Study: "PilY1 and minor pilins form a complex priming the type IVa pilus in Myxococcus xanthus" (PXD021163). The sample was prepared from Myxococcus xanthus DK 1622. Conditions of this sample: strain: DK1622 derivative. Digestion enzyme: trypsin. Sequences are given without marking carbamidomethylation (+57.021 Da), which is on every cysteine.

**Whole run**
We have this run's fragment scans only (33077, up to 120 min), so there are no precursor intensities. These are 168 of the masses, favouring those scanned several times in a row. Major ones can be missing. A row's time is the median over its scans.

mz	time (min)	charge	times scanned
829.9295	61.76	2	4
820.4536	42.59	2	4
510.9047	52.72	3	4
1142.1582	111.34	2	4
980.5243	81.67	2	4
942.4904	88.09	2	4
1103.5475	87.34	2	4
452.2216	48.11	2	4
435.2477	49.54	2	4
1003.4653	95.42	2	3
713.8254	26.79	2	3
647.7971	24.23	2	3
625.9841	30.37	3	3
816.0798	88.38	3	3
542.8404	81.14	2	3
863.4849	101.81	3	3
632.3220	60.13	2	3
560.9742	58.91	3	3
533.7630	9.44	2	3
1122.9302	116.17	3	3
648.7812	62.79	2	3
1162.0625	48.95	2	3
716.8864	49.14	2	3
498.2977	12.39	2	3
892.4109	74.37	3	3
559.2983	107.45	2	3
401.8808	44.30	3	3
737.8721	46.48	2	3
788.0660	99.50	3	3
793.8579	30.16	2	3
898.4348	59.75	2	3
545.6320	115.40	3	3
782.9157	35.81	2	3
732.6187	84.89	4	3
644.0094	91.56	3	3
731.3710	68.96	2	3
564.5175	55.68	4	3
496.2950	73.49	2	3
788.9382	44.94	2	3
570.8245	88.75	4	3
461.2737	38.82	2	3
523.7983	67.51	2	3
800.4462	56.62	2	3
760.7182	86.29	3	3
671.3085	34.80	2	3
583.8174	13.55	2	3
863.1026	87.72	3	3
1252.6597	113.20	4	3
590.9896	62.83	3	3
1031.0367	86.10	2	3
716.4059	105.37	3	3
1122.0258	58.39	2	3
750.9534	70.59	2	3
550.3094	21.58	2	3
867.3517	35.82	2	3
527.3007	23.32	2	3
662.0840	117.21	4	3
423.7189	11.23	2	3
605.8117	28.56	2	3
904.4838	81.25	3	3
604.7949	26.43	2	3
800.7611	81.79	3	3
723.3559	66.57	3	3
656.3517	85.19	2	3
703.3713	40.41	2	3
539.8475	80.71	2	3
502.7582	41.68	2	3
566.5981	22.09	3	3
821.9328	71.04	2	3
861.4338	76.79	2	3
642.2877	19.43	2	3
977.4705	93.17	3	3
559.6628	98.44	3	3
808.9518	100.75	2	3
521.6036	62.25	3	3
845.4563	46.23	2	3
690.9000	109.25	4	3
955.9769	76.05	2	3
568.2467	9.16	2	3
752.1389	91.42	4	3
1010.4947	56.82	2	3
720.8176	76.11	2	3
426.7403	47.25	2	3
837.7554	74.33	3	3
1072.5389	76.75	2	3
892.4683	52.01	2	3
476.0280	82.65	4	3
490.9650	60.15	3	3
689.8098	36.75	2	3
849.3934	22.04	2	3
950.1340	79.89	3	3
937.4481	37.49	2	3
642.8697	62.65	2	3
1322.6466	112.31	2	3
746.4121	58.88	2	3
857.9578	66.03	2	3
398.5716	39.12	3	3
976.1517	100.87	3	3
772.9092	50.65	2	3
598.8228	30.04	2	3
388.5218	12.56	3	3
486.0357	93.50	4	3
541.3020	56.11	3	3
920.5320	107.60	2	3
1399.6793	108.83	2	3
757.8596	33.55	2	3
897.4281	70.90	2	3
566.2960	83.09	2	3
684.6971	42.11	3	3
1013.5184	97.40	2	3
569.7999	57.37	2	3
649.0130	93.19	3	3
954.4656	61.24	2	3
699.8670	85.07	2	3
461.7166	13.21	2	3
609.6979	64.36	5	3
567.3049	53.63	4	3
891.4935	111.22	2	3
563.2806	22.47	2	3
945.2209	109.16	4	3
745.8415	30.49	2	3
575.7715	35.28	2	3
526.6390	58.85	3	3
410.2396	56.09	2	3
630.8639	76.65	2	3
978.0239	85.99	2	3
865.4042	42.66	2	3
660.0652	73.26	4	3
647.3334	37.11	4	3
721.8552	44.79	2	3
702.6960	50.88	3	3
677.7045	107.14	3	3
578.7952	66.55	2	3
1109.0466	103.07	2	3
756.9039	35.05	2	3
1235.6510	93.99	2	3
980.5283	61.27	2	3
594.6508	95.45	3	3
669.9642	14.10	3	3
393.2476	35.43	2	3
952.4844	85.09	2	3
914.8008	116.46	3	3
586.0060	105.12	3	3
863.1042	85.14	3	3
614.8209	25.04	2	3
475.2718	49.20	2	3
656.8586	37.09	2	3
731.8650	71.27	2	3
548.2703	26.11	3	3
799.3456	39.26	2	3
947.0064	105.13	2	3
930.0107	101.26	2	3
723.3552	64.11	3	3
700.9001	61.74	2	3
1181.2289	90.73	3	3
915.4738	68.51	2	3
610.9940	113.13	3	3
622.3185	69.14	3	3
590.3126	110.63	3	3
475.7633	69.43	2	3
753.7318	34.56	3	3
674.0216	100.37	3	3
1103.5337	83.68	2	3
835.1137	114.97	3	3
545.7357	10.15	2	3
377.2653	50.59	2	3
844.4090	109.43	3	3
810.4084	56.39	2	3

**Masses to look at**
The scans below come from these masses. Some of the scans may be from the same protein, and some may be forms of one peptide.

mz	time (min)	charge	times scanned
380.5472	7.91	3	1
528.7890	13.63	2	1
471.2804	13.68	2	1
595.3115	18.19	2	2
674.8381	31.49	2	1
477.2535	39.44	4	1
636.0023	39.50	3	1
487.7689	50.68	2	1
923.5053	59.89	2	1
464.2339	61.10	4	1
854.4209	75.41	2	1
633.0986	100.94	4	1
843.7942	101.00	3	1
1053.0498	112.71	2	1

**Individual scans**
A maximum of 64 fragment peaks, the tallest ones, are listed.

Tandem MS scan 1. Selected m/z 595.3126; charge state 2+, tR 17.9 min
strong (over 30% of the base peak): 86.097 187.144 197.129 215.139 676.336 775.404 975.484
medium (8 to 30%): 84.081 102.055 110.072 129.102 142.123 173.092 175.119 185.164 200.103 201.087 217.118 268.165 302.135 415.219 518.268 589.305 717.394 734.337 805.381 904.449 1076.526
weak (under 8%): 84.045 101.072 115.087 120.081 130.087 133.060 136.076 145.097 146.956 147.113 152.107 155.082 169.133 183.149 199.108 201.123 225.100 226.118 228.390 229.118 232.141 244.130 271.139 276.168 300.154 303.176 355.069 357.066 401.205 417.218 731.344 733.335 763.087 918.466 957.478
Peptide call: LTAEVSATNQR (99%)
Peak assignments: 175.12 [y1]; 303.18 [y2]; 417.22 [y3]; 518.27 [y4]; 589.31 [y5]; 676.34 [y6]; 775.40 [y7]; 904.45 [y8]; 975.48 [y9]; 1076.53 [y10]; 215.14 [b2]; 415.22 [b4]; 957.48 [y9-H2O]; 197.13 [b2-H2O]; 268.17 [b3-H2O]; 187.14 [a2]; 145.10 [int(TA-CO)]; 155.08 [int(TA-H2O)]; 173.09 [int(TA)]; 201.09 [int(AE)]; 201.12 [int(EV-CO)]; 229.12 [int(EV)]; 300.15 [int(AEV)]; 302.14 [int(TAE)]; 401.21 [int(TAEV)]; 84.05 [immonium E-H2O]; 86.10 [immonium L/I]; 101.07 [immonium Q]; 102.06 [immonium E]

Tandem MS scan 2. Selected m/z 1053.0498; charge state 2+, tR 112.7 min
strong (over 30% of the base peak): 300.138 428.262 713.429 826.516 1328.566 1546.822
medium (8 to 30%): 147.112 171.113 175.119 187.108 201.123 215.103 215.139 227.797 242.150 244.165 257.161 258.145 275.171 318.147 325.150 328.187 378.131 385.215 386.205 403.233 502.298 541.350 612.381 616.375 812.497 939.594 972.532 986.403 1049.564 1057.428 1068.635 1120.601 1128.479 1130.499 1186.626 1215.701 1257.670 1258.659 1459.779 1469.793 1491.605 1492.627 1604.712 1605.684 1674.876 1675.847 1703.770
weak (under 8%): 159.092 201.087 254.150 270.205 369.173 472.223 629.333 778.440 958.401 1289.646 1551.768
Peptide call: VSMLQSDEFELLTALPGVR (99%)
Peak assignments: 175.12 [y1]; 428.26 [y4]; 541.35 [y5]; 612.38 [y6]; 713.43 [y7]; 826.52 [y8]; 939.59 [y9]; 1068.64 [y10]; 1215.70 [y11]; 1459.78 [y13]; 1546.82 [y14]; 1674.88 [y15]; 187.11 [b2]; 318.15 [b3]; 257.16 [y2-NH3]; 300.14 [b3-H2O]; 215.14 [int(LT)]; 242.15 [int(LQ)]; 254.15 [int(PGV)]

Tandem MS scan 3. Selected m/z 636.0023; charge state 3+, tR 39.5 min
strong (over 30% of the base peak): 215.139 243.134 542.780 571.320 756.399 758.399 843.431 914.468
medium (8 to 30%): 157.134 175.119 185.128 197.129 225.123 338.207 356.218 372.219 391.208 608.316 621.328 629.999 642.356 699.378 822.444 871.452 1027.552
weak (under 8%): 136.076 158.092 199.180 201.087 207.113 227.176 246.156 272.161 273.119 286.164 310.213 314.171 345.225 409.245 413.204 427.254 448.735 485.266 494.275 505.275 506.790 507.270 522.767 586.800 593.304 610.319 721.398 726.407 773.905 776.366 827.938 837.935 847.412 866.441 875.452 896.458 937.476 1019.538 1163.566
Peptide call: FSRPVRPEDTITFQGR (99%)
Peak assignments: 175.12 [y1]; 507.27 [y4]; 608.32 [y5]; 721.40 [y6]; 822.44 [y7]; 937.48 [y8]; 1163.57 [y10]; 758.40 [y13 2+]; 391.21 [b3]; 372.22 [b6 2+]; 485.27 [b8 2+]; 542.78 [b9 2+]; 593.30 [b10 2+]; 773.91 [b13 2+]; 837.94 [b14 2+]; 866.44 [b15 2+]; 158.09 [y1-NH3]; 827.94 [y14-NH3 2+]; 871.45 [y15-NH3 2+]; 726.41 [b6-NH3]; 207.11 [a2]; 630.00 [precursor-H2O 3+]
Probable second peptide in the scan: ELLASGGAPEVAR (2+, m/z 635.34): 243.13 [b2]; 246.16 [y2]; 345.23 [y3]; 356.22 [b3]; 427.25 [b4]; 571.32 [y5]; 642.36 [y6]; 699.38 [y7]; 756.40 [y8]; 843.43 [y9]; 914.47 [y10]; 1027.55 [y11]

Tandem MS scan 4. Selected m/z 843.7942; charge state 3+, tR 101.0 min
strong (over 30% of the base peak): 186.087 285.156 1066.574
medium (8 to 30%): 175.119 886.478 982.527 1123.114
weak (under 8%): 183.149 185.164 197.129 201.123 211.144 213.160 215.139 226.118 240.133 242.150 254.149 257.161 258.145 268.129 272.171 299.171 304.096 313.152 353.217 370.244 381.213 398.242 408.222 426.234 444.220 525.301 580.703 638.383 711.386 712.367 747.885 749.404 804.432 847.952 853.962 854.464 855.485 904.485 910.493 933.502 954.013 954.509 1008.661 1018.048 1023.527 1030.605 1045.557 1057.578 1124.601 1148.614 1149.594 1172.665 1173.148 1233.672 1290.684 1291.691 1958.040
Peptide call: GQVLPAGSIVLAGAATAAHMLRPGDR (99%)
Peak assignments: 175.12 [y1]; 444.22 [y4]; 712.37 [y14 2+]; 747.89 [y15 2+]; 804.43 [y16 2+]; 853.96 [y17 2+]; 910.49 [y18 2+]; 954.01 [y19 2+]; 982.53 [y20 2+]; 1018.05 [y21 2+]; 1066.57 [y22 2+]; 1123.11 [y23 2+]; 1172.67 [y24 2+]; 186.09 [b2]; 285.16 [b3]; 398.24 [b4]; 1057.58 [y22-H2O 2+]; 268.13 [b3-NH3]; 381.21 [b4-NH3]; 257.16 [a3]; 370.24 [a4]; 183.15 [int(LP-CO)]; 185.16 [int(VL-CO)]; 201.12 [int(SI)]; 211.14 [int(LP)]; 213.16 [int(VL)]; 226.12 [int(PAG)]; 240.13 [int(GSI-H2O)]; 242.15 [int(LAG)]; 258.15 [int(GSI)]; 313.15 [int(PAGS)]; 426.23 [int(PAGSI)]; 525.30 [int(PAGSIV)]; 854.46 [y17 2+ iso1]; 954.51 [y19 2+ iso1]

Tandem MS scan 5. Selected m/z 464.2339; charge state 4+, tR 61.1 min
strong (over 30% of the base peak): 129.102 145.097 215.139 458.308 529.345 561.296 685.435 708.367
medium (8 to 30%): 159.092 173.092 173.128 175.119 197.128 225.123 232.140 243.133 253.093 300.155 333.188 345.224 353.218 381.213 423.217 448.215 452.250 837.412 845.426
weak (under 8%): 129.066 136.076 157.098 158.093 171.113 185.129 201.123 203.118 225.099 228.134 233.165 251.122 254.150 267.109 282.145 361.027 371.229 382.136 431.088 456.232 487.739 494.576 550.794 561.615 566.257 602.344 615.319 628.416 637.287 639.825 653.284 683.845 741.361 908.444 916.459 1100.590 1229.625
Peptide call: TATVDHEALAHFLDSAR (99%)
Peak assignments: 175.12 [y1]; 333.19 [y3]; 448.22 [y4]; 561.30 [y5]; 708.37 [y6]; 845.43 [y7]; 423.22 [y7 2+]; 916.46 [y8]; 1100.59 [y10]; 550.79 [y10 2+]; 1229.63 [y11]; 615.32 [y11 2+]; 683.85 [y12 2+]; 456.23 [y12 3+]; 741.36 [y13 2+]; 494.58 [y13 3+]; 173.09 [b2]; 158.09 [y1-NH3]; 145.10 [a2]; 382.14 [int(DHE)]
Probable second peptide in the scan: ELGVALLGR (2+, m/z 464.28): 232.14 [y2]; 243.13 [b2]; 300.16 [b3]; 345.22 [y3]; 458.31 [y4]; 529.35 [y5]; 628.42 [y6]; 685.44 [y7]

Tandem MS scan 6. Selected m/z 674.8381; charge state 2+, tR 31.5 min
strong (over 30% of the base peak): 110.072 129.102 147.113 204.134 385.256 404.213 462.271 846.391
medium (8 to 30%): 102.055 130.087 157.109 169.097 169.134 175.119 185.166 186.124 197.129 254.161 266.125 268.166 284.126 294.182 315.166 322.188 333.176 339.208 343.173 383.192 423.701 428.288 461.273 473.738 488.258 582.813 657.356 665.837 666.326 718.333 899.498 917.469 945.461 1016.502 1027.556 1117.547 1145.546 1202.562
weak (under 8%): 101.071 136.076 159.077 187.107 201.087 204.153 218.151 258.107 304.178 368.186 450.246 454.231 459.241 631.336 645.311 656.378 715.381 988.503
Peptide call: RPFAMDQVAEGK (99%)
Peak assignments: 147.11 [y1]; 204.13 [y2]; 333.18 [y3]; 404.21 [y4]; 631.34 [y6]; 254.16 [b2]; 718.33 [b6]; 846.39 [b7]; 423.70 [b7 2+]; 945.46 [b8]; 1016.50 [b9]; 1145.55 [b10]; 1202.56 [b11]; 129.10 [y1-H2O]; 130.09 [y1-NH3]; 186.12 [y2-H2O]; 187.11 [y2-NH3]; 315.17 [y3-H2O]; 917.47 [a8]; 988.50 [a9]; 1117.55 [a10]; 665.84 [precursor-H2O 2+]; 666.33 [precursor-NH3 2+]; 201.09 [int(AE)]; 258.11 [int(AEG)]; 101.07 [immonium Q]; 102.06 [immonium E]

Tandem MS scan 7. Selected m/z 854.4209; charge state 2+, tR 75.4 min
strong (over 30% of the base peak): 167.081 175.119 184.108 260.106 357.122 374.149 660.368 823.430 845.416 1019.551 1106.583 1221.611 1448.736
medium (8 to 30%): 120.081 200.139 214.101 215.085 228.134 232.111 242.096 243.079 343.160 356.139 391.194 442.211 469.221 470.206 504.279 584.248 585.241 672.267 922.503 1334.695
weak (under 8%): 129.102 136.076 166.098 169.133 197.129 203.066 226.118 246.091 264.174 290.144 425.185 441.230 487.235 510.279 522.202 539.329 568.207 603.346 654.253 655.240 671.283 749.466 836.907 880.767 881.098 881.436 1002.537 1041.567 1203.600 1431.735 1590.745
Peptide call: QMNLDSPVYGVLTDR (99%)
Peak assignments: 175.12 [y1]; 290.14 [y2]; 391.19 [y3]; 504.28 [y4]; 603.35 [y5]; 660.37 [y6]; 823.43 [y7]; 922.50 [y8]; 1019.55 [y9]; 510.28 [y9 2+]; 1106.58 [y10]; 1221.61 [y11]; 1334.70 [y12]; 1448.74 [y13]; 260.11 [b2]; 374.15 [b3]; 487.24 [b4]; 1203.60 [y11-H2O]; 242.10 [b2-H2O]; 243.08 [b2-NH3]; 356.14 [b3-H2O]; 357.12 [b3-NH3]; 469.22 [b4-H2O]; 470.21 [b4-NH3]; 584.25 [b5-H2O]; 671.28 [b6-H2O]; 672.27 [b6-NH3]; 232.11 [a2]; 845.42 [precursor-H2O 2+]; 169.13 [int(PV-CO)]; 197.13 [int(PV)]; 200.14 [int(NL-CO)]; 203.07 [int(DS)]; 228.13 [int(NL)]; 246.09 [int(MN)]; 343.16 [int(NLD)]; 136.08 [immonium Y]

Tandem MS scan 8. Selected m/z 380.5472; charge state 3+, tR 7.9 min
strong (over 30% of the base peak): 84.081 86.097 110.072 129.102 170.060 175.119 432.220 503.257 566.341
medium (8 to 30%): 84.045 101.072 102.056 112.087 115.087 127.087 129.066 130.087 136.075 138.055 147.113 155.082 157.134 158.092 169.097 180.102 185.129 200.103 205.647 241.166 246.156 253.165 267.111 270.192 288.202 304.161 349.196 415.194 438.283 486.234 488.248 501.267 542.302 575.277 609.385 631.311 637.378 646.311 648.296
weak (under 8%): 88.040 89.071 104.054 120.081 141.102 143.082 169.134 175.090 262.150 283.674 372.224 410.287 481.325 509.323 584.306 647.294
Peptide call: IRPAAGAAQER (99%)
Peak assignments: 175.12 [y1]; 304.16 [y2]; 432.22 [y3]; 503.26 [y4]; 631.31 [y6]; 270.19 [b2]; 438.28 [b4]; 509.32 [b5]; 566.34 [b6]; 283.67 [b6 2+]; 637.38 [b7]; 158.09 [y1-NH3]; 415.19 [y3-NH3]; 486.23 [y4-NH3]; 253.17 [b2-NH3]; 127.09 [b2-NH3 2+]; 246.16 [b5-H2O 2+]; 410.29 [a4]; 481.33 [a5]; 609.39 [a7]; 115.09 [int(AA-CO)]; 129.07 [int(AG)]; 141.10 [int(PA-CO)]; 143.08 [int(AA)]; 169.10 [int(PA)]; 200.10 [int(AQ)]; 84.05 [immonium E-H2O]; 86.10 [immonium L/I]; 101.07 [immonium Q]; 102.06 [immonium E]; 112.09 [immonium R-NH3]

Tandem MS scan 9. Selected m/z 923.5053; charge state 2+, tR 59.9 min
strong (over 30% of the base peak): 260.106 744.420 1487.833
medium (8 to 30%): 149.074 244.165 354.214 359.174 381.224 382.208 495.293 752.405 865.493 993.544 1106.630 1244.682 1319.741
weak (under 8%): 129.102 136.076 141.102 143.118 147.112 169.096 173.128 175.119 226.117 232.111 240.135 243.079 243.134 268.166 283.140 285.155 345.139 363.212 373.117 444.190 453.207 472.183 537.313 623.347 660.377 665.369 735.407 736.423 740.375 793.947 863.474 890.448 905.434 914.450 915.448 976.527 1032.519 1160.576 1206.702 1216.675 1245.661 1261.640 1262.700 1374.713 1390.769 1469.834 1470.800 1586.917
Peptide call: MQVPAGGVIQLSQGVHPK (99%)
Peak assignments: 147.11 [y1]; 244.17 [y2]; 381.22 [y3]; 537.31 [y5]; 665.37 [y6]; 752.41 [y7]; 865.49 [y8]; 993.54 [y9]; 1106.63 [y10]; 1319.74 [y13]; 660.38 [y13 2+]; 1390.77 [y14]; 1487.83 [y15]; 744.42 [y15 2+]; 793.95 [y16 2+]; 260.11 [b2]; 359.17 [b3]; 740.38 [b8]; 129.10 [y1-H2O]; 363.21 [y3-H2O]; 976.53 [y9-NH3]; 623.35 [y12-NH3 2+]; 1469.83 [y15-H2O]; 1470.80 [y15-NH3]; 735.41 [y15-H2O 2+]; 243.08 [b2-NH3]; 232.11 [a2]; 141.10 [int(PA-CO)]; 169.10 [int(PA)]; 226.12 [int(PAG)]; 268.17 [int(VPA)]; 283.14 [int(PAGG)]; 285.16 [int(QGV)]; 382.21 [int(PAGGV)]; 495.29 [int(PAGGVI)]

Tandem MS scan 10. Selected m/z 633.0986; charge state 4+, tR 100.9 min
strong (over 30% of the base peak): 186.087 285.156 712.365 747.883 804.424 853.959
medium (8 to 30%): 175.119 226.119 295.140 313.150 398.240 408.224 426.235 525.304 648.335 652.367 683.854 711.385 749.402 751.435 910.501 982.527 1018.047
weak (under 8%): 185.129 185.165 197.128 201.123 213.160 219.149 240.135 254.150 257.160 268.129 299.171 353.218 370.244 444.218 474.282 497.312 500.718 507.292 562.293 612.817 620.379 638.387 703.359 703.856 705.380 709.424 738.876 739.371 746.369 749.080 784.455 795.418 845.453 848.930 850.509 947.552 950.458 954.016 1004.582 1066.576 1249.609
The same neutral mass as scan 4, at another charge and at about the same time. Recurring here: scan 4's y15 2+, y16 2+, y17 2+, y18 2+, y19 2+, y20 2+, y21 2+ and y22 2+.
Peptide call: GQVLPAGSIVLAGAATAAHMLRPGDR (99%)
Peak assignments: 175.12 [y1]; 444.22 [y4]; 562.29 [y10 2+]; 612.82 [y11 2+]; 648.34 [y12 2+]; 683.85 [y13 2+]; 712.37 [y14 2+]; 747.88 [y15 2+]; 804.42 [y16 2+]; 853.96 [y17 2+]; 910.50 [y18 2+]; 954.02 [y19 2+]; 982.53 [y20 2+]; 1018.05 [y21 2+]; 1066.58 [y22 2+]; 711.39 [y22 3+]; 749.08 [y23 3+]; 186.09 [b2]; 285.16 [b3]; 398.24 [b4]; 703.36 [y14-H2O 2+]; 703.86 [y14-NH3 2+]; 738.88 [y15-H2O 2+]; 739.37 [y15-NH3 2+]; 795.42 [y16-H2O 2+]; 845.45 [y17-NH3 2+]; 268.13 [b3-NH3]; 257.16 [a3]; 370.24 [a4]; 185.13 [int(LA)]; 185.17 [int(VL-CO)]; 201.12 [int(SI)]; 213.16 [int(VL)]; 226.12 [int(PAG)]; 313.15 [int(PAGS)]; 426.24 [int(PAGSI)]; 525.30 [int(PAGSIV)]
Probable second peptide in the scan: VFQEEIFGPVVSVATFK (3+, m/z 633.01): 652.37 [y6]; 746.37 [b6]; 751.44 [y7]; 947.55 [y9]; 950.46 [b8]; 1004.58 [y10]

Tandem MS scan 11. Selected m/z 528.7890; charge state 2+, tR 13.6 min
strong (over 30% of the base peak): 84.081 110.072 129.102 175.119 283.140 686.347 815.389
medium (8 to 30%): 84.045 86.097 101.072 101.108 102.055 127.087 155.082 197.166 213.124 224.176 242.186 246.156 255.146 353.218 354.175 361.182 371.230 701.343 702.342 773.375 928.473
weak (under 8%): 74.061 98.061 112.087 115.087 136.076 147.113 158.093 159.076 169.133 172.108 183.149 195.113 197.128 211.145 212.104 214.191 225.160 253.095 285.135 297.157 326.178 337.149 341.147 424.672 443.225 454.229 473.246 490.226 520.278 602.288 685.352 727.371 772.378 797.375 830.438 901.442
Peptide call: KLEPVEADR (99%)
Peak assignments: 175.12 [y1]; 361.18 [y3]; 490.23 [y4]; 686.35 [y6]; 815.39 [y7]; 928.47 [y8]; 242.19 [b2]; 371.23 [b3]; 158.09 [y1-NH3]; 797.38 [y7-H2O]; 224.18 [b2-H2O]; 225.16 [b2-NH3]; 353.22 [b3-H2O]; 101.11 [a1]; 214.19 [a2]; 520.28 [precursor-NH3 2+]; 84.05 [immonium E-H2O]; 84.08 [immonium K-NH3]; 86.10 [immonium L/I]; 102.06 [immonium E]; 112.09 [immonium R-NH3]

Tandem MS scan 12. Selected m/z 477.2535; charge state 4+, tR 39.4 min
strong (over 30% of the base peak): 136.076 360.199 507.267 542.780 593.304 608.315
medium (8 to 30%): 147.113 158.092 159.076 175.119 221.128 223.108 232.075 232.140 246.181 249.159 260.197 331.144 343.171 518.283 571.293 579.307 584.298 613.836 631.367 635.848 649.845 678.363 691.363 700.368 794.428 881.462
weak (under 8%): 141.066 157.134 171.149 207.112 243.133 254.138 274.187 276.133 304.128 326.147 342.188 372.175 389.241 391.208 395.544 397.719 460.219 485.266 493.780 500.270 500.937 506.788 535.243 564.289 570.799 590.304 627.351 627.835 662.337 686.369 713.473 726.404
The same neutral mass as scan 3, at another charge and at about the same time. Shared peaks include that scan's b3, b8 2+, b9 2+, b10 2+, y1, y4 and y5.
Peptide call: FSRPVRPEDTITFQGR (99%)
Peak assignments: 175.12 [y1]; 232.14 [y2]; 360.20 [y3]; 507.27 [y4]; 254.14 [y4 2+]; 608.32 [y5]; 391.21 [b3]; 485.27 [b8 2+]; 542.78 [b9 2+]; 593.30 [b10 2+]; 649.85 [b11 2+]; 700.37 [b12 2+]; 158.09 [y1-NH3]; 342.19 [y3-H2O]; 343.17 [y3-NH3]; 590.30 [y5-H2O]; 726.40 [b6-NH3]; 584.30 [b10-H2O 2+]; 691.36 [b12-H2O 2+]; 207.11 [a2]; 276.13 [int(FQ)]

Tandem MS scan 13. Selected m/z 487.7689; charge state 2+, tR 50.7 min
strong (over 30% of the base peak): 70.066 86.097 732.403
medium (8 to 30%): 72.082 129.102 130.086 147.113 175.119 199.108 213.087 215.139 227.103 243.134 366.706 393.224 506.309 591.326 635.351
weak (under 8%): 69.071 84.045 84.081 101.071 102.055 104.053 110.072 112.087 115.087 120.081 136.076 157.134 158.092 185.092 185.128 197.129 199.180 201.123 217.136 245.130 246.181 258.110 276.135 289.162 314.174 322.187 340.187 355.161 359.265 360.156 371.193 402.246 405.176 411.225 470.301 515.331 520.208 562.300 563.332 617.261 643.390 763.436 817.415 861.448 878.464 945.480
Peptide call: IEPEIAFR (99%)
Peak assignments: 175.12 [y1]; 322.19 [y2]; 393.22 [y3]; 506.31 [y4]; 635.35 [y5]; 732.40 [y6]; 366.71 [y6 2+]; 861.45 [y7]; 243.13 [b2]; 340.19 [b3]; 158.09 [y1-NH3]; 215.14 [a2]; 157.13 [int(IA-CO)]; 185.13 [int(IA)]; 199.11 [int(EP-CO)]; 227.10 [int(EP)]; 314.17 [int(EIA)]; 411.23 [int(PEIA)]; 70.07 [immonium P]; 84.05 [immonium E-H2O]; 86.10 [immonium L/I]; 102.06 [immonium E]; 112.09 [immonium R-NH3]; 120.08 [immonium F]

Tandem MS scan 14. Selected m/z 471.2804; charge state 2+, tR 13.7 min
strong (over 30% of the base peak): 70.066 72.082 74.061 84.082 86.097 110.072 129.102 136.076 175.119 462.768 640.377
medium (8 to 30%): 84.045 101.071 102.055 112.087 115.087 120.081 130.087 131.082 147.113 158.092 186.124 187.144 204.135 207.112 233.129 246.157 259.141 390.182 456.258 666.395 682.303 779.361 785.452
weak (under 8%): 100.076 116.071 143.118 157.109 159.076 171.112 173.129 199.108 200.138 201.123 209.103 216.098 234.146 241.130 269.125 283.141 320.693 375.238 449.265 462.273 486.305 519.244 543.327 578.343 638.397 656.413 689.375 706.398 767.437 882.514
Peptide call: REVAPLTR (99%)
Peak assignments: 175.12 [y1]; 486.31 [y4]; 656.41 [y6]; 785.45 [y7]; 456.26 [b4]; 666.40 [b6]; 767.44 [b7]; 157.11 [y1-H2O]; 158.09 [y1-NH3]; 259.14 [y2-NH3]; 638.40 [y6-H2O]; 269.13 [b2-NH3]; 462.27 [precursor-H2O 2+]; 462.77 [precursor-NH3 2+]; 70.07 [immonium P]; 72.08 [immonium V]; 74.06 [immonium T]; 84.05 [immonium E-H2O]; 86.10 [immonium L/I]; 102.06 [immonium E]; 112.09 [immonium R-NH3]

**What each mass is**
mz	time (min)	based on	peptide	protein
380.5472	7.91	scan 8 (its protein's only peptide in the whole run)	IRPAAGAAQER	Uncharacterized protein (Q1D716) (rests on one peptide)
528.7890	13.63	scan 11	KLEPVEADR	Lipoprotein (Q1D5Q6)
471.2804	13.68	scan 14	REVAPLTR	4-oxalocrotonate decarboxylase (Q1DDT7)
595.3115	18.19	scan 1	LTAEVSATNQR	MaoC domain protein (Q1D7Z5)
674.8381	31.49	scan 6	RPFAMDQVAEGK	Lipoprotein (Q1D5Q6)
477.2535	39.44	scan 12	FSRPVRPEDTITFQGR	MaoC domain protein (Q1D7Z5)
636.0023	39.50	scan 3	FSRPVRPEDTITFQGR	MaoC domain protein (Q1D7Z5)
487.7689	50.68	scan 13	IEPEIAFR	4-oxalocrotonate decarboxylase (Q1DDT7)
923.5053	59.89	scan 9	MQVPAGGVIQLSQGVHPK	4-oxalocrotonate decarboxylase (Q1DDT7)
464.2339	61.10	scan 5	TATVDHEALAHFLDSAR	4-oxalocrotonate decarboxylase (Q1DDT7)
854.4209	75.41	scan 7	QMNLDSPVYGVLTDR	4-oxalocrotonate decarboxylase (Q1DDT7)
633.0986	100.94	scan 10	GQVLPAGSIVLAGAATAAHMLRPGDR	4-oxalocrotonate decarboxylase (Q1DDT7)
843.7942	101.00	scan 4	GQVLPAGSIVLAGAATAAHMLRPGDR	4-oxalocrotonate decarboxylase (Q1DDT7)
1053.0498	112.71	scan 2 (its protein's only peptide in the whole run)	VSMLQSDEFELLTALPGVR	Uncharacterized protein (Q1D2D1) (rests on one peptide)

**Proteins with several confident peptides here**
- Scans 1, 3 and 12: 2 peptides of MaoC domain protein (MXAN_3019, Q1D7Z5). These scans cover residues 82-97 and 106-116 of its 131 residues.
- Scans 4, 5, 7, 9, 10, 13 and 14: 6 peptides of 4-oxalocrotonate decarboxylase (MXAN_0925, Q1DDT7). These scans cover residues 2-18, 22-29, 72-112 and 220-245 of its 261 residues.
- Scans 6 and 11: 2 peptides of Lipoprotein (MXAN_3835, Q1D5Q6). These scans cover residues 62-70 and 181-192 of its 278 residues.